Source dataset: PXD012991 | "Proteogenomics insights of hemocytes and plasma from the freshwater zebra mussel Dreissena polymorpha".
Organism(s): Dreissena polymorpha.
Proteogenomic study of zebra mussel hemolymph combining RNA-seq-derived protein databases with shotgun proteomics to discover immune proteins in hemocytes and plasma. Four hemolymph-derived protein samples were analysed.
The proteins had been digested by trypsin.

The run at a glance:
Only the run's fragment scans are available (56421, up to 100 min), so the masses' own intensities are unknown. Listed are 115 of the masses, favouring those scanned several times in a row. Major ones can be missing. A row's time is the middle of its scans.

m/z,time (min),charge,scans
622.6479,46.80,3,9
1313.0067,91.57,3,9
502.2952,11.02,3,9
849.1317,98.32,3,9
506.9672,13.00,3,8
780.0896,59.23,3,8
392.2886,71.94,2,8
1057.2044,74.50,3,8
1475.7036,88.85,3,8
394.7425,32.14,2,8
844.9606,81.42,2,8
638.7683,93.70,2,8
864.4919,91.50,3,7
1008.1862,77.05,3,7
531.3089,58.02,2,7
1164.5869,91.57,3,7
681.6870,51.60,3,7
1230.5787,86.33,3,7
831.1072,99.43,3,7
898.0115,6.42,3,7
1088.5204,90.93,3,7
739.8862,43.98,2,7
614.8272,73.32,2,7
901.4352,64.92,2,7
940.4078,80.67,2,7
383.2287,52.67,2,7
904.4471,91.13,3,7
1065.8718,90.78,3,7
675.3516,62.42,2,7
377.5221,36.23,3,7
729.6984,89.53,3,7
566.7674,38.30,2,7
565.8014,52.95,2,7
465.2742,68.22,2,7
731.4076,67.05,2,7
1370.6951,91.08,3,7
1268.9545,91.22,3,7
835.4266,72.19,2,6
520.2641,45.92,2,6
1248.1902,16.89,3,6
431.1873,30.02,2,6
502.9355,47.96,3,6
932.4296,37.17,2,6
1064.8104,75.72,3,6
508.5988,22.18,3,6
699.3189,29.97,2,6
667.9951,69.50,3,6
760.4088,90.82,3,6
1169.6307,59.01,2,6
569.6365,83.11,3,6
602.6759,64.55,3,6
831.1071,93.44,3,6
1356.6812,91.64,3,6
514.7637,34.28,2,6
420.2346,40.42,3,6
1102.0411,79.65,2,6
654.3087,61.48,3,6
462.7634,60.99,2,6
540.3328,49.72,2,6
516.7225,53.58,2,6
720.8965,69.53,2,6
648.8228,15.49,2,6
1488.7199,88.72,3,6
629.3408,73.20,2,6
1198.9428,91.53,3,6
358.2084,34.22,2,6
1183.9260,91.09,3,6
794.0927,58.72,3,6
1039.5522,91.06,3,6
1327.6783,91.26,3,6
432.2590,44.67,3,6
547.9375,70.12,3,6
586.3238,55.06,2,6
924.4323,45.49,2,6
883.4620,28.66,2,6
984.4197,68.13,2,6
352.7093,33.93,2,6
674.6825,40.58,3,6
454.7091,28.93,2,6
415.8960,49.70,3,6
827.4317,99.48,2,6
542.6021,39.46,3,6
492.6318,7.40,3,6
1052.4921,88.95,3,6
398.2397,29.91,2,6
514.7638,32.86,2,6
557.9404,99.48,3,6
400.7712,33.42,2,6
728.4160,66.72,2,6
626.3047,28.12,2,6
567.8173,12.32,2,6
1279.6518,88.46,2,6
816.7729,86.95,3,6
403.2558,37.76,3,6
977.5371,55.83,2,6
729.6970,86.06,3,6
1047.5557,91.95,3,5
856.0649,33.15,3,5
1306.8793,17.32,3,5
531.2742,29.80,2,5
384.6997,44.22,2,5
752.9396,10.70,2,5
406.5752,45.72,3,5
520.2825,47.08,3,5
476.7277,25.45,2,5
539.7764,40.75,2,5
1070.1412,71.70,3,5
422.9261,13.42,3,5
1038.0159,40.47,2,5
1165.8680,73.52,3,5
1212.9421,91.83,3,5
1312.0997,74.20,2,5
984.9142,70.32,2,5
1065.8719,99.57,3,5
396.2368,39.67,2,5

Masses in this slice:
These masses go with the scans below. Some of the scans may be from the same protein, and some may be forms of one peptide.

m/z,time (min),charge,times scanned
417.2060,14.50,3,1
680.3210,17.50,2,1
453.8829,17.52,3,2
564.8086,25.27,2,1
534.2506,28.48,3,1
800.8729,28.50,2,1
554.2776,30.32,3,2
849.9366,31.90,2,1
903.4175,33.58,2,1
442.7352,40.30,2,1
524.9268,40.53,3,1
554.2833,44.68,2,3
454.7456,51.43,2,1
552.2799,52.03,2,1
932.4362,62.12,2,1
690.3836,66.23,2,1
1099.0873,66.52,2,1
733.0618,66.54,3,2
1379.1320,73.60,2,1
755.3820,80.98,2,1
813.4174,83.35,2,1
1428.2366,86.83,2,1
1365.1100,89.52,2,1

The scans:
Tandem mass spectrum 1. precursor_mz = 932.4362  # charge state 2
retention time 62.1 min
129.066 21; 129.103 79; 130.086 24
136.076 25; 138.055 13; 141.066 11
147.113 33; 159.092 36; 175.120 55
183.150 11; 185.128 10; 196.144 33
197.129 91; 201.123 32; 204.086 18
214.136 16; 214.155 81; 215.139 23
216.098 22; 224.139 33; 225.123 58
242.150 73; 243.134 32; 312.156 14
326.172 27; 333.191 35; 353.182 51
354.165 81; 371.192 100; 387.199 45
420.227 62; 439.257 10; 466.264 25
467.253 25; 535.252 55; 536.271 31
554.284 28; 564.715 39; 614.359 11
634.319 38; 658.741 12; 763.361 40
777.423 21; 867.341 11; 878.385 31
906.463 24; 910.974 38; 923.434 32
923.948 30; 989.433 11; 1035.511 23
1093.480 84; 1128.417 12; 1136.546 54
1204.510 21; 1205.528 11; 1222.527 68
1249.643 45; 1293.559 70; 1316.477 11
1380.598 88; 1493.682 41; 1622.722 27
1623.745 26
Rank 1: QLELSAESQDEVDSWK
Match probability: 0.99
Assignments: b3 (371.192); y12 (1380.598); y9 (1093.480); b3-NH3 (354.165); a2 (214.155); y1-H2O (129.103); b2 (242.150); y11 (1293.559); y10 (1222.527); y3 (420.227); b2-NH3 (225.123); y4 (535.252); b3-H2O (353.182); y13 (1493.682); y6 (763.361); y5 (634.319); imm W (159.092); y2 (333.191); b2-H2O (224.139); y1 (147.113); int. LE (243.134); precursor-H2O++ (923.434); int. LS (201.123); y7 (878.385); b5-NH3 (554.284); y14 (1622.722); b4-H2O (466.264); b4-NH3 (467.253); y1-NH3 (130.086); int. LE-CO (215.139); int. SQ (216.098); y10-H2O (1204.510); y8-NH3 (989.433)

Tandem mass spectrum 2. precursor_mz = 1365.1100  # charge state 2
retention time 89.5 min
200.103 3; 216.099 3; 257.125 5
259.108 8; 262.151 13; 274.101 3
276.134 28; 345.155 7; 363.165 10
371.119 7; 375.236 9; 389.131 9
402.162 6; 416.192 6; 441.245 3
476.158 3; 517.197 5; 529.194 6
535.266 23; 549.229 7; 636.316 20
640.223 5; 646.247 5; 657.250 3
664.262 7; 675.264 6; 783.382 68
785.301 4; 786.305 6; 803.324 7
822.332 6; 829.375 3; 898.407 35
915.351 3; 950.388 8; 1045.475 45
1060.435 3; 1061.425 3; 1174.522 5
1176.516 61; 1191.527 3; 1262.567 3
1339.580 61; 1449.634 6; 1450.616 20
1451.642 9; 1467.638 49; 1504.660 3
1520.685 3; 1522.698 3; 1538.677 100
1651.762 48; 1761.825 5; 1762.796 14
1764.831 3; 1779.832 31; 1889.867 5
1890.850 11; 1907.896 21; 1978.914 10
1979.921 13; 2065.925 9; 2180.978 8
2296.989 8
Rank 1: FQSADDSAQQLAQYMFDFTC(+57.02)LSR
Match probability: 0.90
Assignments: y12 (1538.677); y6 (783.382); y10 (1339.580); y9 (1176.516); y11 (1467.638); y13 (1651.762); y8 (1045.475); y7 (898.407); y14 (1779.832); b2 (276.134); y4 (535.266); y15 (1907.896); y5 (636.316); y11-NH3 (1450.616); y14-NH3 (1762.796); y2 (262.151); y16 M+1 (1979.921); y15-NH3 (1890.850); b3 (363.165); y16 (1978.914); y17 (2065.925); y3 (375.236); int. SADD (389.131); b2-NH3 (259.108); b9 (950.388); y18 (2180.978); b5 (549.229); b3-H2O (345.155); b6 (664.262); int. QSAD (402.162); y11-H2O (1449.634); b4-H2O (416.192); b8 (822.332); b6-H2O (646.247); int. QQ (257.125); y14-H2O (1761.825); y15-H2O (1889.867); int. AQ (200.103); b10-H2O (1060.435); b11 (1191.527); int. QS (216.099); int. SAD (274.101); b12 (1262.567); b10-NH3 (1061.425); int. AQQL (441.245)

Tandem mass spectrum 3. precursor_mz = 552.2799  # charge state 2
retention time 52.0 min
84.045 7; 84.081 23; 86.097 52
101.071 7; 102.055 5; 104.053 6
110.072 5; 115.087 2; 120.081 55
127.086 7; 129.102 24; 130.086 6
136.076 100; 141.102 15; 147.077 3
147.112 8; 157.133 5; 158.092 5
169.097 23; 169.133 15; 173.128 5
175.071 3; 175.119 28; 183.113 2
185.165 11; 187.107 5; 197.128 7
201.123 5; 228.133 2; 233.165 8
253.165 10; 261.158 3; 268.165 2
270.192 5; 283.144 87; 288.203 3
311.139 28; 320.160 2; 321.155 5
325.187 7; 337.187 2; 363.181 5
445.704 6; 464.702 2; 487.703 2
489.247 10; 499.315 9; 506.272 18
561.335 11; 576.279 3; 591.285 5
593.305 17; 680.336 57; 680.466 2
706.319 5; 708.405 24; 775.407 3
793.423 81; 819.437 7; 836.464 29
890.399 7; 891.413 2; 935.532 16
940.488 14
Rank 1: YFLSSPAYR
Match probability: 0.99
Assignments: imm Y (136.076); a2 (283.144); y7 (793.423); y6 (680.336); imm F (120.081); imm L/I (86.097); y1 (175.119); b2 (311.139); int. PA (169.097); y4 (506.272); y5 (593.305); int. PA-CO (141.102); y8 (940.488); y4-NH3 (489.247); int. FL-CO (233.165); int. LS (201.123); y2-NH3 (321.155); y1-NH3 (158.092); int. LS-CO (173.128); int. SS-CO (147.077); y7-H2O (775.407); int. FL (261.158); int. SS (175.071); y5-NH3 (576.279); int. LS-H2O (183.113)

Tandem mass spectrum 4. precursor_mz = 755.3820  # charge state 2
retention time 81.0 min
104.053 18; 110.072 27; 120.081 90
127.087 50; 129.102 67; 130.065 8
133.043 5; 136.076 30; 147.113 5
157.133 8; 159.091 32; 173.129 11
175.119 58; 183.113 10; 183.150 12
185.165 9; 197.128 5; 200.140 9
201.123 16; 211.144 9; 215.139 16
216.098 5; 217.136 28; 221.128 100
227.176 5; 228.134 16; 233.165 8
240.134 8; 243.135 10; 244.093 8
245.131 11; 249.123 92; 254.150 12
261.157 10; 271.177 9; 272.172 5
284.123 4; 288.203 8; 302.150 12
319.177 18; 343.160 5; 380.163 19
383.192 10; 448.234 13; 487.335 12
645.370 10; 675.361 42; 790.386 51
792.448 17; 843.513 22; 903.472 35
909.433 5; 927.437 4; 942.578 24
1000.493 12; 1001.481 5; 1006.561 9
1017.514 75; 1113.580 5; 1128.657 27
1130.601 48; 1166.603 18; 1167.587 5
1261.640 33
Rank 1: TFMLNLDNLC(+57.02)LR
Match probability: 0.99
Assignments: a2 (221.128); b2 (249.123); imm F (120.081); y8 (1017.514); y1 (175.119); y6 (790.386); y9 (1130.601); y5 (675.361); y7 (903.472); y10 (1261.640); int. ML-CO (217.136); b3 (380.163); imm M (104.053); int. LN (228.134); y3 (448.234); y8-NH3 (1000.493); int. ML (245.131); int. LN-CO (200.140); y2-NH3 (271.177); y2 (288.203); int. NLD (343.160); y9-NH3 (1113.580); imm C(cam) (133.043)

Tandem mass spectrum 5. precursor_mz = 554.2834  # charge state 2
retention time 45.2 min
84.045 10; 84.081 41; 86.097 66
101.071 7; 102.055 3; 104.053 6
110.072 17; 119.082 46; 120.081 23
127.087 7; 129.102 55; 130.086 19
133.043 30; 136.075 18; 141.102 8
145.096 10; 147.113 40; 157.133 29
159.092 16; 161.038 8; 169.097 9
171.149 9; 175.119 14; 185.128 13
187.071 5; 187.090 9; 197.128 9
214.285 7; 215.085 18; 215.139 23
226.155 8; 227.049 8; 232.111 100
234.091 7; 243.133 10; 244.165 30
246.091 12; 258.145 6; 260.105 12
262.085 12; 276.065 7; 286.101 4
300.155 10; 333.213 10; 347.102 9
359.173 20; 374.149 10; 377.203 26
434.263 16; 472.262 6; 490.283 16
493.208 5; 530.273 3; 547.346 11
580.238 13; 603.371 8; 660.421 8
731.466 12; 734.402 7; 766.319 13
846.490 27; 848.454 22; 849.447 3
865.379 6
Rank 1: C(+57.02)VNMIITEK
Match probability: 0.99
Assignments: a2 (232.111); imm L/I (86.097); y1-H2O (129.102); imm K-NH3 (84.081); y1 (147.113); a1 (133.043); y3 (377.203); y7 (848.454); int. NMI (359.173); y1-NH3 (130.086); y4 (490.283); b2 (260.105); imm E-H2O (84.045); b3 (374.149); y5 (603.371); y2-H2O (258.145); imm M (104.053); imm E (102.055)

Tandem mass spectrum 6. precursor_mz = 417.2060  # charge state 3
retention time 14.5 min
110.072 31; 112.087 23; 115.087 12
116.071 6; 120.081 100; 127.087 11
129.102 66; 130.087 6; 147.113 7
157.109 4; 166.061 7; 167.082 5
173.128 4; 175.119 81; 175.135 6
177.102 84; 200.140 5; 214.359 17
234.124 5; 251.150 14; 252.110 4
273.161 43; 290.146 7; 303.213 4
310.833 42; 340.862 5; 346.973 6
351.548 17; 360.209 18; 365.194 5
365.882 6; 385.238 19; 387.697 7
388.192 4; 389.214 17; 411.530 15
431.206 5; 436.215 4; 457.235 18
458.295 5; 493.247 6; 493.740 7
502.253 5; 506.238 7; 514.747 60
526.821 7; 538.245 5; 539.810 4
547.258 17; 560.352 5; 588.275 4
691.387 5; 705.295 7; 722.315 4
Rank 1: GFDRNDRVDR
Match probability: 0.95
Assignments: imm F (120.081); a2 (177.102); y1 (175.119); y8-NH3++ (514.747); y4++ (273.161); y7+++ (310.833); imm R-NH3 (112.087); y7-NH3++ (457.235); y3 (389.214); precursor-NH3+++ (411.530); y2 (290.146); b6 (705.295); y6++ (387.697); b7++ (431.206); b9++ (538.245); y1-H2O (157.109); y9-NH3++ (588.275)

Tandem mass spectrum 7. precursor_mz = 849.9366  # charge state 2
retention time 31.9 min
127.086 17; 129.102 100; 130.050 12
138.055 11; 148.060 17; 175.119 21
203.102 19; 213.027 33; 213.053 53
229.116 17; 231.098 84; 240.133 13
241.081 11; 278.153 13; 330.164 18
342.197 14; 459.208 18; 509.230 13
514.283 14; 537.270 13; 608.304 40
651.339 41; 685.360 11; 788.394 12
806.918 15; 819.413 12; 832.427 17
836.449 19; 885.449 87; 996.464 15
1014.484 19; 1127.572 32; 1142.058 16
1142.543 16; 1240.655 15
Rank 1: TEVELLEPHHHVMK
Match probability: 0.99
Assignments: y1-H2O (129.102); y7 (885.449); b2 (231.098); y5 (651.339); int. PHHHV (608.304); y9 (1127.572); y8 (1014.484); a2 (203.102); b3 (330.164); b4 (459.208); int. EV (229.116); y10 (1240.655); y8-H2O (996.464); y4 (514.283); y2 (278.153); y6 (788.394); y11++ (685.360)

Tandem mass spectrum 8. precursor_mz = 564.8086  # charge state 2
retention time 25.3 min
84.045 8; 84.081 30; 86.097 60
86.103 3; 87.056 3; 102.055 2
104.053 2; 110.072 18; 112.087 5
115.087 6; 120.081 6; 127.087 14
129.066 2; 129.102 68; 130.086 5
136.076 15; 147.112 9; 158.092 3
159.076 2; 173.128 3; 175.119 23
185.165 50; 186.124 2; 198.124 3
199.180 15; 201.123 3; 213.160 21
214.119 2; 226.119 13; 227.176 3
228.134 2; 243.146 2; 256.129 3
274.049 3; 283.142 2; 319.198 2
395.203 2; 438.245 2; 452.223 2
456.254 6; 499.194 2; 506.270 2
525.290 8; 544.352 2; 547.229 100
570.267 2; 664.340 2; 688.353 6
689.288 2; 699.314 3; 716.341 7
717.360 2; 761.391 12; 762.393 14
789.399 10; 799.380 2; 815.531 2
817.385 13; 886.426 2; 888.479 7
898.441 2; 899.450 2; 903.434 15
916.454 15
Rank 1: VIVTMEHTAK
Match probability: 0.99
Assignments: y1-H2O (129.102); imm L/I (86.097); a2 (185.165); imm K-NH3 (84.081); b2 (213.160); imm H (110.072); y8 (916.454); y7 (817.385); y1 (147.112); imm E-H2O (84.045); y6 (716.341); y4 (456.254); y1-NH3 (130.086); y6-NH3 (699.314); y2-NH3 (201.123); imm E (102.055); y7-H2O (799.380); imm M (104.053); y3 (319.198); y9-H2O++ (506.270); int. TMEH (499.194); y4-H2O (438.245); y8-H2O (898.441)

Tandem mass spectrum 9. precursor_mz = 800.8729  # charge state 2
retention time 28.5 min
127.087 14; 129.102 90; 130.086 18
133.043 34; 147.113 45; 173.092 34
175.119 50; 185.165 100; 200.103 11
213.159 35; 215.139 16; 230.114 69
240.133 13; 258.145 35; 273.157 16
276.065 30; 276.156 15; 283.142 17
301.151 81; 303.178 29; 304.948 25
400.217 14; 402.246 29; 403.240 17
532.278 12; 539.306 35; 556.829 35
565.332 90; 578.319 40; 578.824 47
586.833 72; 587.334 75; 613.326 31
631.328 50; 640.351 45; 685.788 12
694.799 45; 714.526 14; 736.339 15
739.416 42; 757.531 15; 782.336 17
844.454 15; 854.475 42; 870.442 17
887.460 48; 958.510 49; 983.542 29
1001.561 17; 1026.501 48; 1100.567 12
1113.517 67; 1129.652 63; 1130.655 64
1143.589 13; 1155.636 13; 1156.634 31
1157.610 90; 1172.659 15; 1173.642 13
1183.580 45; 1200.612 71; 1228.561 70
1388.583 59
Rank 1: VIC(+57.02)DSGDDVTHVQR
Match probability: 0.99
Assignments: a2 (185.165); y11 (1228.561); y10 (1113.517); y12 (1388.583); y1 (175.119); y9 (1026.501); y5 (640.351); y12++ (694.799); y6 (739.416); b2 (213.159); y4 (539.306); imm C(cam) (133.043); y3 (402.246); y2 (303.178); y12-H2O++ (685.788)

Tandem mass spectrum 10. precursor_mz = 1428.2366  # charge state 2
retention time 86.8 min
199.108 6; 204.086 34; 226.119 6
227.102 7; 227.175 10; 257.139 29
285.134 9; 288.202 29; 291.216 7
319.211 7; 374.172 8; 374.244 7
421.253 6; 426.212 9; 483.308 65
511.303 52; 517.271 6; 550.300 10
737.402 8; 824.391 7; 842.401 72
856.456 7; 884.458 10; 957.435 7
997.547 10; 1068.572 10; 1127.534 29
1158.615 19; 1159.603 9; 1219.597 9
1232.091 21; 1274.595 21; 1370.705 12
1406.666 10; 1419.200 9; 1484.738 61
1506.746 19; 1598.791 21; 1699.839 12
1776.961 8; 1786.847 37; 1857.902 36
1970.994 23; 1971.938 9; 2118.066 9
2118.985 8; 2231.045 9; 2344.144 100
Rank 1: IIFHPEFLASTNPLFGLDYEEFVR at M+1
Match probability: 0.99
Assignments: y20 (2344.144); y6 (842.401); a4 (483.308); y12 (1484.738); b4 (511.303); y15 (1786.847); y16 (1857.902); y9 (1127.534); int. FH-CO (257.139); y17 (1970.994); y10 (1274.595); y21-H2O++ (1232.091); y13 (1598.791); y14 (1699.839); b12 (1370.705); b7 (884.458); b8 (997.547); b2 (227.175); y4 (550.300); b9 (1068.572); precursor-NH3++ (1419.200); y18 (2118.066); int. FH (285.134); int. PEF (374.172); b6 (737.402); y7 (957.435); int. PE (227.102); y6-H2O (824.391); b3 (374.244); int. PE-CO (199.108); y3 (421.253)

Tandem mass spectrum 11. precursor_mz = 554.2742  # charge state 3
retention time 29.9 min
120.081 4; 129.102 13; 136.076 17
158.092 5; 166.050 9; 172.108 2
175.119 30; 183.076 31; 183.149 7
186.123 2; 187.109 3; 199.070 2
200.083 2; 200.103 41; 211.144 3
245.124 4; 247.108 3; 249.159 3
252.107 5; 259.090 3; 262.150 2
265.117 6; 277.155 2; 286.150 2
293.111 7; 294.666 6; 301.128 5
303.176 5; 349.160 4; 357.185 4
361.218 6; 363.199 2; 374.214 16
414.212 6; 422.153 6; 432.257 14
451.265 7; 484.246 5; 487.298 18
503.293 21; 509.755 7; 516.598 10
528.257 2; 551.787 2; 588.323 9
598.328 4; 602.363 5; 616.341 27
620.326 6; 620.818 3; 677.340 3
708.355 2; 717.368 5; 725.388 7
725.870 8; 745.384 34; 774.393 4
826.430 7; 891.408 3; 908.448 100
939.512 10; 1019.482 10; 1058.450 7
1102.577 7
Rank 1: IYHNQADTDVAAVSR at M+1
Match probability: 0.99
Assignments: y1 (175.119); y5 (503.293); imm Y (136.076); y4 (432.257); b9 (1058.450); y3 (361.218); b3 (414.212); y1-NH3 (158.092); y6 (602.363); y2-NH3 (245.124); a2 (249.159); b4 (528.257); y3-H2O++ (172.108); y2 (262.150); b2 (277.155)

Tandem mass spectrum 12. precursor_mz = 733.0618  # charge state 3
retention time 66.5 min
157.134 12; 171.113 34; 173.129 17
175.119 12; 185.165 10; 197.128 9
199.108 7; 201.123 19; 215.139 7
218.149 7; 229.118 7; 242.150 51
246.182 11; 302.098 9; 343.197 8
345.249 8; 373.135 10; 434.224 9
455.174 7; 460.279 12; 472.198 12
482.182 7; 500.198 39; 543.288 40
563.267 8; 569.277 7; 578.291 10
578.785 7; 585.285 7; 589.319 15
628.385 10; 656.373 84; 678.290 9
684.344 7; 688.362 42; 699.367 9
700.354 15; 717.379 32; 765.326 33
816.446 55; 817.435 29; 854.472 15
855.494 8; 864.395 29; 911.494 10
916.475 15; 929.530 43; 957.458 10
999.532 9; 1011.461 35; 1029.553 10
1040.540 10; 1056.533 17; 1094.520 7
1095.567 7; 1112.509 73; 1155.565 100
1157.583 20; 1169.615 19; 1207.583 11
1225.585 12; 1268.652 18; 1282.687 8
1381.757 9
Rank 1: SLRGEIPTGEDILVQEDVVK
Match probability: 0.99
Assignments: b11 (1155.565); b6 (656.373); y7 (816.446); y8 (929.530); b5 (543.288); int. PTGED (500.198); y6 (717.379); b2 (201.123); b12 (1268.652); y3++ (173.129); b8 (854.472); y6-NH3 (700.354); y5 (589.319); y4 (460.279); y2 (246.182); b9 (911.494); b10 (1040.540); int. QED (373.135); b11++ (578.291); int. GED (302.098); y6-H2O (699.367); y3 (345.249); int. PT (199.108); b11-H2O++ (569.277); int. DI (229.118)
Further peaks fit a co-eluting peptide: GLAITFVSDETDAK (2+, m/z 733.87): b2 (171.113); y2 (218.149); b3 (242.150); y4 (434.224); y5 (563.267); y6 (678.290); y7 (765.326); y8 (864.395); y9 (1011.461); y10 (1112.509)

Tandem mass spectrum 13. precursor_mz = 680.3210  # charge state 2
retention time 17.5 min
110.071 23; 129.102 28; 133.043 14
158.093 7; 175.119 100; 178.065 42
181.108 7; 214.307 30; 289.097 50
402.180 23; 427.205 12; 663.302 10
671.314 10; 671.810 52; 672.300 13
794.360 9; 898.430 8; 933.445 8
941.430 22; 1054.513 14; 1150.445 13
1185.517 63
Rank 1: C(+57.02)QLFNNRHDR
Match probability: 0.99
Assignments: y1 (175.119); b9 (1185.517); precursor-NH3++ (671.810); b2 (289.097); b3 (402.180); imm H (110.071); y7-NH3 (941.430); a1 (133.043); y8-NH3 (1054.513); y3 (427.205); precursor-H2O++ (671.314); y6-NH3 (794.360); b7 (933.445); y1-NH3 (158.093)

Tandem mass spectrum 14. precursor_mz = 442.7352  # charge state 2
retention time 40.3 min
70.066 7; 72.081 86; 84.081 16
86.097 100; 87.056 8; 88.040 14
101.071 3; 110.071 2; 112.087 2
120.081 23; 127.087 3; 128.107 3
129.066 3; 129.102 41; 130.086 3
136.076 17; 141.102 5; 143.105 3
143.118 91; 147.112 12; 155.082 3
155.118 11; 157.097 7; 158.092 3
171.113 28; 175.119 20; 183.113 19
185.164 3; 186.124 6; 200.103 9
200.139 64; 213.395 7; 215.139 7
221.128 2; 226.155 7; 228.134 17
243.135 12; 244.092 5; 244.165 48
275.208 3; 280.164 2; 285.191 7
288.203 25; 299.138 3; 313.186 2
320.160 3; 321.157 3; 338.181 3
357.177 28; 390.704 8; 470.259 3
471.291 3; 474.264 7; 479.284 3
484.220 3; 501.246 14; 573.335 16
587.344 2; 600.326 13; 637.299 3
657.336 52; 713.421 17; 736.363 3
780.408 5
Rank 1: NLGVYYR
Match probability: 0.98
Assignments: imm L/I (86.097); int. LG-CO (143.118); imm V (72.081); a2 (200.139); y5 (657.336); int. GV-CO (129.102); int. LG (171.113); y1 (175.119); imm Y (136.076); b2 (228.134); y3 (501.246); a1 (87.056); int. GV (157.097); y2-NH3 (321.157); int. GVY (320.160); y1-NH3 (158.092); y3-NH3 (484.220); y2 (338.181); imm R-NH3 (112.087)
Further peaks fit a co-eluting peptide: AGAIVADIR (2+, m/z 443.26): b2 (129.066); b3 (200.103); y2 (288.203); b4 (313.186); y4 (474.264); y5 (573.335)

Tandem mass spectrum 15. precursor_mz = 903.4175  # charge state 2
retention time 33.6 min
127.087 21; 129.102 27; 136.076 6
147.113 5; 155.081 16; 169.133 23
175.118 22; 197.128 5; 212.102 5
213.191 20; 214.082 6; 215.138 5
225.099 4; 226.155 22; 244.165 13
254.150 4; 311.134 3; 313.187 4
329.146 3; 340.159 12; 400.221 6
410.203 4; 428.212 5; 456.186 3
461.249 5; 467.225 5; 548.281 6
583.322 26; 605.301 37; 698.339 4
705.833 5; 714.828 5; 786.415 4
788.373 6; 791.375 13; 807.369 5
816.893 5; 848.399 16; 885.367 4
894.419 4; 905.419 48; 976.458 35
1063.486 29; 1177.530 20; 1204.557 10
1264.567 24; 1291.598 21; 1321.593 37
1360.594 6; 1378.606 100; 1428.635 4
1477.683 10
Rank 1: SSGPVGGSNSAGGWGSGTQR
Match probability: 0.90
Assignments: y15 (1378.606); y9 (905.419); y6 (605.301); y14 (1321.593); y10 (976.458); y11 (1063.486); y13 (1264.567); int. PV-CO (169.133); y1 (175.118); int. GP-CO (127.087); y12 (1177.530); int. GP (155.081); y8 (848.399); y7 (791.375); y16 (1477.683); y15-H2O (1360.594); y5 (548.281); a5 (400.221); b3-H2O (214.082); y4 (461.249); int. PV (197.128); b5 (428.212); y18-H2O++ (807.369); b6-H2O (467.225); b5-H2O (410.203); precursor-H2O++ (894.419); int. GPV (254.150); b4-H2O (311.134); b4 (329.146)

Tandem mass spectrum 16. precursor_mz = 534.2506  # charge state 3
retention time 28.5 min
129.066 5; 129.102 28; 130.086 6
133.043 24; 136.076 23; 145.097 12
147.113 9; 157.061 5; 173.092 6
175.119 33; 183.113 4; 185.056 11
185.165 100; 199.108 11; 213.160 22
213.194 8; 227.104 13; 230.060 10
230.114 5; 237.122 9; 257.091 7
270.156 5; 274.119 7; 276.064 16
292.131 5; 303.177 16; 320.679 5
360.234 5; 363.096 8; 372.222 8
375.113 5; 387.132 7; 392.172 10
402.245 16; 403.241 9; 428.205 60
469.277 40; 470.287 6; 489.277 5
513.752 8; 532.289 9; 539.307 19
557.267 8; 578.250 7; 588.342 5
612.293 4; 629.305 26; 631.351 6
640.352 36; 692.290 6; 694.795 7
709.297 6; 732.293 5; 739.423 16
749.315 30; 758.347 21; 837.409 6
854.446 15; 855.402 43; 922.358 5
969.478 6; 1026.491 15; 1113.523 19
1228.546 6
Same neutral mass as scan 9, in a different charge state and at about the same time. Shared peaks include scan 9's y3, y4, y5, y6, y9, y10, y11 and y12++.
Rank 1: VIC(+57.02)DSGDDVTHVQR
Match probability: 0.99
Assignments: a2 (185.165); y5 (640.352); y1 (175.119); imm C(cam) (133.043); b2 (213.160); y10 (1113.523); y4 (539.307); y2 (303.177); y3 (402.245); y6 (739.423); y7 (854.446); y9 (1026.491); int. C(+57.02)DS (363.096); y10++ (557.267); y9++ (513.752); y12++ (694.795); y11 (1228.546); y8 (969.478); int. DSGD (375.113); y5++ (320.679); y4++ (270.156)
Further peaks fit a co-eluting peptide: VLPEC(+57.02)PPQK (2+, m/z 534.28): y1 (147.113); y3 (372.222); y4 (469.277); y5 (629.305); y6 (758.347); y7 (855.402)

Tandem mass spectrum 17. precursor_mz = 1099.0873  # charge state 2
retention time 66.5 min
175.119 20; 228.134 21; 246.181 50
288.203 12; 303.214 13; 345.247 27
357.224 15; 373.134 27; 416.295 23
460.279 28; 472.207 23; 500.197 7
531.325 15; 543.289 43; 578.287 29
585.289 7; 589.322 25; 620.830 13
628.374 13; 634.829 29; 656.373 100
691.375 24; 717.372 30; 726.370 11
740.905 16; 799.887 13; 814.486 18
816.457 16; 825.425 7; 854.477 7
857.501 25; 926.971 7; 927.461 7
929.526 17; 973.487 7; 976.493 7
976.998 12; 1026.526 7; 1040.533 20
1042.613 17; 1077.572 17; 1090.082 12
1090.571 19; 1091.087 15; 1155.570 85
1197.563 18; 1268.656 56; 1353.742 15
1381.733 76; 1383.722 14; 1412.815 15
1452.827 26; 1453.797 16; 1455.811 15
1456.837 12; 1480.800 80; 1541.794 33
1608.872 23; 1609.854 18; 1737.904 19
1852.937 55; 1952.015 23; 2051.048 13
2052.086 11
The same neutral mass as scan 12, in a different charge state and at about the same time. Shared peaks include that scan's b12, y2, y3, y4, y5, y6, y7 and y8.
Rank 1: SLRGEIPTGEDILVQEDVVK
Match probability: 0.99
Assignments: b6 (656.373); b11 (1155.570); b14 (1480.800); b13 (1381.733); b12 (1268.656); b17 (1852.937); y2 (246.181); b5 (543.289); y14 (1541.794); y6 (717.372); b12++ (634.829); b11++ (578.287); y4 (460.279); y3 (345.247); int. QED (373.134); y5 (589.322); b13++ (691.375); b18 (1952.015); int. VQED (472.207); b15 (1608.872); int. VQ (228.134); b10 (1040.533); precursor-NH3++ (1090.571); b16 (1737.904); y9 (1042.613); y8 (929.526); b14++ (740.905); y7 (816.457); b3 (357.224); a13 (1353.742); b19 (2051.048); precursor-H2O++ (1090.082); b18++ M+1 (976.998); int. PTGED (500.197); b8 (854.477); b17++ (926.971); b18++ (976.493)

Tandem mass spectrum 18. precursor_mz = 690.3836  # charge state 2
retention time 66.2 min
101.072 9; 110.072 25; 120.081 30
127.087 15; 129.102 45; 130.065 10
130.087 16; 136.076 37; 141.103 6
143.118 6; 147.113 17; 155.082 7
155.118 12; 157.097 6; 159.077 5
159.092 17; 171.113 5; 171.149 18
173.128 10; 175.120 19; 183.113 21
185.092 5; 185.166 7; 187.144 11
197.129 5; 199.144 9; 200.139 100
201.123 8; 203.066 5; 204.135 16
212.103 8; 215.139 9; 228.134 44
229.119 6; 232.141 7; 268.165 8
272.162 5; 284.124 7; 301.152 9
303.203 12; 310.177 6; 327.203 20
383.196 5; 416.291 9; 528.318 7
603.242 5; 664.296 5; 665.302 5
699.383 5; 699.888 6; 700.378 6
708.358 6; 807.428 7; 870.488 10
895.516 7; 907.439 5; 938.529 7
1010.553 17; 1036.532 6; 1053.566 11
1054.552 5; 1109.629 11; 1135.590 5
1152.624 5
Rank 1: NLVDSYTK(+43.01)IVGK
Match probability: 0.85
Assignments: a2 (200.139); y1-H2O (129.102); b2 (228.134); imm Y (136.076); b3 (327.203); y1 (147.113); y2 (204.135); y1-NH3 (130.087); y3 (303.203); y9 (1053.566); y4 (416.291); y8 (938.529); b3-NH3 (310.177); y9-NH3 (1036.532); y10 (1152.624)

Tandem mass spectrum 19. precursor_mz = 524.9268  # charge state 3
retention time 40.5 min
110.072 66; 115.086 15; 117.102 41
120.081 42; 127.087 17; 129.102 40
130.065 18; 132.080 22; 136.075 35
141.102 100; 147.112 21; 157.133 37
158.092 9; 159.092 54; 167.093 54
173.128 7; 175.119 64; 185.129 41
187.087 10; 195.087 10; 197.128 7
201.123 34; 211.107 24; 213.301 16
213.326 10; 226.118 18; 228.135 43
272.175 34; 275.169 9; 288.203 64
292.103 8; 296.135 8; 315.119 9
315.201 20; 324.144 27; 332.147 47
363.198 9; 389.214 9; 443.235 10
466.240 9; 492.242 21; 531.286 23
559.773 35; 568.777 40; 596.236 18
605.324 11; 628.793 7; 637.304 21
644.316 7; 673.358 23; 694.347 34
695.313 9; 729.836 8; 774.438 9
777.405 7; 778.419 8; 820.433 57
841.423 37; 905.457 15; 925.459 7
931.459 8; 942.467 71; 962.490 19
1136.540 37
Rank 1: LWGDHGQTALETSR at M+2
Match probability: 0.80
Assignments: imm H (110.072); y1 (175.119); imm W (159.092); a2 (272.175); y4 (492.242); y9 (962.490); y8 (905.457); y5 (605.324); y7++ (389.214); y1-NH3 (158.092); y3 (363.198); b5-H2O++ (296.135); y7 (777.405)

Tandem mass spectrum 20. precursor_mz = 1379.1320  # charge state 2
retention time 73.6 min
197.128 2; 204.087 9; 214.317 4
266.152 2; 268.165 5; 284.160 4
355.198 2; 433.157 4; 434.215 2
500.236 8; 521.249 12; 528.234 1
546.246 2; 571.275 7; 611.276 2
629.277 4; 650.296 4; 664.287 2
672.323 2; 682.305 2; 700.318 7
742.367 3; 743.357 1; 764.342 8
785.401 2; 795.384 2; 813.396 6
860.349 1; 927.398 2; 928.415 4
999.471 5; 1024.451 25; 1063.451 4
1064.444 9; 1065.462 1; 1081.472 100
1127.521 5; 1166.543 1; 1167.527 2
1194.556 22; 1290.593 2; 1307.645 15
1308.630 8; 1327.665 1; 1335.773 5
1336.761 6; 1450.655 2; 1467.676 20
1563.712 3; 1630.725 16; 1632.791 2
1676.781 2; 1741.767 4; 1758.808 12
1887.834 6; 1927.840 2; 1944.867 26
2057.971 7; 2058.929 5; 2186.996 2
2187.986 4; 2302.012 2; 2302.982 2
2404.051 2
Rank 1: APVSTDELGEQYC(+57.02)LIGPYNESC(+57.02)VR
Match probability: 0.99
Assignments: y9 (1081.472); y16 (1944.867); y8 (1024.451); y10 (1194.556); y12 (1467.676); y13 (1630.725); y11 (1307.645); y4 (521.249); y14 (1758.808); y9-NH3 (1064.444); int. PVSTD (500.236); y6 (764.342); y17 (2057.971); b7 (700.318); b6 (571.275); y15 (1887.834); b8 (813.396); b10 (999.471); b3 (268.165); b11 (1127.521); y18 M+1 (2187.986); y5 (650.296); y14-NH3 (1741.767); y9-H2O (1063.451); int. PVSTDE (629.277); int. PVS (284.160); int. STDE (433.157); b14 (1563.712); b4 (355.198); b12 (1290.593); int. PV (197.128); b15 (1676.781); y19 (2302.012); a8 (785.401); y12-NH3 (1450.655); y3 (434.215); y7 (927.398); b8-H2O (795.384); y16-NH3 (1927.840); y18 (2186.996); a7 (672.323); b7-H2O (682.305); int. PVS-H2O (266.152)

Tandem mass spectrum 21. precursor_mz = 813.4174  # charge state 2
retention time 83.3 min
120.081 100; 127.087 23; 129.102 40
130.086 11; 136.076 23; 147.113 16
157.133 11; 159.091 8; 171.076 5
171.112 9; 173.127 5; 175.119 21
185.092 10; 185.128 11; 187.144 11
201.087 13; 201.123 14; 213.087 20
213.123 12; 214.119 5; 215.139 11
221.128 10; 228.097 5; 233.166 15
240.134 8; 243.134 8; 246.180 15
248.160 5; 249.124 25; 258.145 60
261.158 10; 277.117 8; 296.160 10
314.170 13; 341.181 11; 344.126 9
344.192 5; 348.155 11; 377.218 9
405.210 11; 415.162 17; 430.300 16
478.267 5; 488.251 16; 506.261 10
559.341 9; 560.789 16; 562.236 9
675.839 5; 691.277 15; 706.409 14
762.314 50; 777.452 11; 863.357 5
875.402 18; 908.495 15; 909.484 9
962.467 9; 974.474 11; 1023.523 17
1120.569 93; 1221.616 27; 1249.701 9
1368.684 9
Rank 1: SGLFTPDMAFEAIVK
Match probability: 0.99
Assignments: imm F (120.081); y10 (1120.569); b3 (258.145); y1-H2O (129.102); y11 (1221.616); int. FT (249.124); int. PD (213.087); y9 (1023.523); int. PDMA (415.162); y10++ (560.789); b5-H2O (488.251); y4 (430.300); y1 (147.113); int. LF-CO (233.166); y8 (908.495); y2 (246.180); int. PDMAFE (691.277); y6 (706.409); int. EAI (314.170); int. EA (201.087); int. AFE (348.155); int. AI-CO (157.133); y7 (777.452); int. AI (185.128); y1-NH3 (130.086); b4 (405.210); b5 (506.261); int. FT-CO (221.128); int. LF (261.158); int. EAI-H2O (296.160); int. PD-CO (185.092); int. PDM (344.126); int. PDMAF (562.236); y5 (559.341); y12 (1368.684); a4 (377.218); int. GL (171.112); int. FE (277.117); b3-H2O (240.134); y12-H2O++ (675.839); a5 (478.267)

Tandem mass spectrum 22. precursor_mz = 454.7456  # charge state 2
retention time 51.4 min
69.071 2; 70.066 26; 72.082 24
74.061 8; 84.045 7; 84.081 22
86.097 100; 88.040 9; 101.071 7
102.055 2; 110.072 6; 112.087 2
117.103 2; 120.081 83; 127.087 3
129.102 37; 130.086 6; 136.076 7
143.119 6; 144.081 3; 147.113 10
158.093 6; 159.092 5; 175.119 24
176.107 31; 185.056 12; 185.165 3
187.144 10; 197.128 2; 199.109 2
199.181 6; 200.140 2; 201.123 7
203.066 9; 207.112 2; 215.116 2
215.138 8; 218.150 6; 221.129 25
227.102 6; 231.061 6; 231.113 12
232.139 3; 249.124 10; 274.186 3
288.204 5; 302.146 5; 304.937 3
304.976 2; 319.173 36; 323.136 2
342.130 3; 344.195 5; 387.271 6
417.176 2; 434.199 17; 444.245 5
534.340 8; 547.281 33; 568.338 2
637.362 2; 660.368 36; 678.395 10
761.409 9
Rank 1: FTILDSGR
Match probability: 0.99
Assignments: imm L/I (86.097); imm F (120.081); y3 (319.173); y6 (660.368); y5 (547.281); a2 (221.129); y1 (175.119); y4 (434.199); b2-H2O (231.113); int. DS-H2O (185.056); int. TI-CO (187.144); b2 (249.124); int. DS (203.066); imm D (88.040); y7 (761.409); int. TI (215.138); imm T (74.061); y1-NH3 (158.093); b3-H2O (344.195); y3-NH3 (302.146); y2 (232.139); y4-NH3 (417.176); int. TI-H2O (197.128); y2-NH3 (215.116); imm R-NH3 (112.087)

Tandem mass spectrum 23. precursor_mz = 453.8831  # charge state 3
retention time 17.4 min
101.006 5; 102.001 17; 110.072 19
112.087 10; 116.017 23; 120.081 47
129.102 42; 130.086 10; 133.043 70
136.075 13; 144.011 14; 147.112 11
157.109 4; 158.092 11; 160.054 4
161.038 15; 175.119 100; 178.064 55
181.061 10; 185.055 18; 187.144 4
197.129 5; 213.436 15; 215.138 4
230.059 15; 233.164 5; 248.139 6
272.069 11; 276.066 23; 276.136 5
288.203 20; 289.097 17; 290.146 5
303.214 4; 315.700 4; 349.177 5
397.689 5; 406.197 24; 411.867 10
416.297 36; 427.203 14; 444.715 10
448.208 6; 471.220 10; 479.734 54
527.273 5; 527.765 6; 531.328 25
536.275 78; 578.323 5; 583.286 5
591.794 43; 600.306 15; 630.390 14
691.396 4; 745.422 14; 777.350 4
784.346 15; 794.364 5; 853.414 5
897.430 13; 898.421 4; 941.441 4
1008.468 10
Same neutral mass as scan 13, at another charge and at about the same time. The peaks in common include scan 13's b2, y1 and y3.
Rank 1: C(+57.02)QLFNNRHDR
Match probability: 0.99
Assignments: y1 (175.119); y8++ (536.275); a1 (133.043); y7++ (479.734); imm F (120.081); y9-NH3++ (591.794); y6++ (406.197); imm H (110.072); b2 (289.097); y9++ (600.306); y3 (427.203); y1-NH3 (158.092); b2-NH3 (272.069); imm R-NH3 (112.087); y7-NH3++ (471.220); y8-NH3++ (527.765); precursor-NH3+++ (448.208); y5++ (349.177); y6-NH3++ (397.689); y8-H2O++ (527.273); y6-NH3 (794.364); y2 (290.146); y7-NH3 (941.441); y1-H2O (157.109)
Further peaks fit a co-eluting peptide: C(+57.02)DVDIRK (2+, m/z 453.23): y1 (147.112); b2 (276.066); y2 (303.214); y3 (416.297); y4 (531.328); y5 (630.390); y6 (745.422)

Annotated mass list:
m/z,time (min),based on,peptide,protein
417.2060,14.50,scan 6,GFDRNDRVDR,Uncharacterized protein (A0A9D4RBN7)
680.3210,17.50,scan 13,C(+57.02)QLFNNRHDR,Glycogen [starch] synthase (A0A9D4N0R5)
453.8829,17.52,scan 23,C(+57.02)QLFNNRHDR,Glycogen [starch] synthase (A0A9D4N0R5)
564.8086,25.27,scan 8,VIVTMEHTAK,Uncharacterized protein (A0A9D4KX91)
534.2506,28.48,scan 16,VIC(+57.02)DSGDDVTHVQR,Peroxidasin (A0A9D4CW58)
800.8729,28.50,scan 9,VIC(+57.02)DSGDDVTHVQR,Peroxidasin (A0A9D4CW58)
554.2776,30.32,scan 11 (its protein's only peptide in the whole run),IYHNQADTDVAAVSR at M+1,NEDD8-activating enzyme E1 regulatory subunit (A0A9D4HKP9) (rests on one peptide)
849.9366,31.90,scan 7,TEVELLEPHHHVMK,Glycogen [starch] synthase (A0A9D4N0R5)
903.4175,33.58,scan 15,SSGPVGGSNSAGGWGSGTQR,Uncharacterized protein (A0A9D4RBN7)
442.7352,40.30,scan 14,NLGVYYR,Glycogen [starch] synthase (A0A9D4N0R5)
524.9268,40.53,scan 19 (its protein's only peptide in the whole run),LWGDHGQTALETSR at M+2 (uncertain),"NEDD8-activating enzyme E1 regulatory subunit (A0A9D4HKP9), if the peptide is right (rests on one peptide)"
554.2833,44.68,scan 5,C(+57.02)VNMIITEK,Uncharacterized protein (A0A9D4KX91)
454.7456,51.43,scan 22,FTILDSGR,Peroxidasin (A0A9D4CW58)
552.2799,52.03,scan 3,YFLSSPAYR,dynamin GTPase (A0A9D4J4X5)
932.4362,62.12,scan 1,QLELSAESQDEVDSWK,dynamin GTPase (A0A9D4J4X5)
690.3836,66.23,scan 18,NLVDSYTK(+43.01)IVGK,dynamin GTPase (A0A9D4J4X5)
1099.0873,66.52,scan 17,SLRGEIPTGEDILVQEDVVK,Glycogen [starch] synthase (A0A9D4N0R5)
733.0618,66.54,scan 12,SLRGEIPTGEDILVQEDVVK,Glycogen [starch] synthase (A0A9D4N0R5)
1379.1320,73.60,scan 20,APVSTDELGEQYC(+57.02)LIGPYNESC(+57.02)VR,Glycogen [starch] synthase (A0A9D4N0R5)
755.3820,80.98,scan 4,TFMLNLDNLC(+57.02)LR,dynamin GTPase (A0A9D4J4X5)
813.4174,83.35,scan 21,SGLFTPDMAFEAIVK,dynamin GTPase (A0A9D4J4X5)
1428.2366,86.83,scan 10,IIFHPEFLASTNPLFGLDYEEFVR at M+1,Glycogen [starch] synthase (A0A9D4N0R5)
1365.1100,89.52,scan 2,FQSADDSAQQLAQYMFDFTC(+57.02)LSR,Glycogen [starch] synthase (A0A9D4N0R5)

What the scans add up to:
- Scans 1, 3, 4, 18 and 21: 5 peptides of dynamin GTPase (DPMN_149681, A0A9D4J4X5). These scans cover residues 204-212, 346-360, 503-514, 544-559 and 601-612 of its 811 residues.
- Scans 2, 7, 10, 12, 13, 14, 17, 20 and 23: 7 peptides of Glycogen [starch] synthase (DPMN_010027, A0A9D4N0R5). These scans cover residues 11-48, 368-387, 423-432, 435-458, 517-539 and 560-566 of its 636 residues.
- Scans 5 and 8: 2 peptides of Uncharacterized protein (DPMN_089938, A0A9D4KX91). These scans cover residues 201-210 and 229-237 of its 285 residues.
- Scans 6 and 15: 2 peptides of Uncharacterized protein (DPMN_025240, A0A9D4RBN7). These scans cover residues 817-826 and 1008-1027 of its 1111 residues.
- Scans 9, 16 and 22: 2 peptides of Peroxidasin (DPMN_039541, A0A9D4CW58). These scans cover residues 23-30 and 819-832 of its 1017 residues.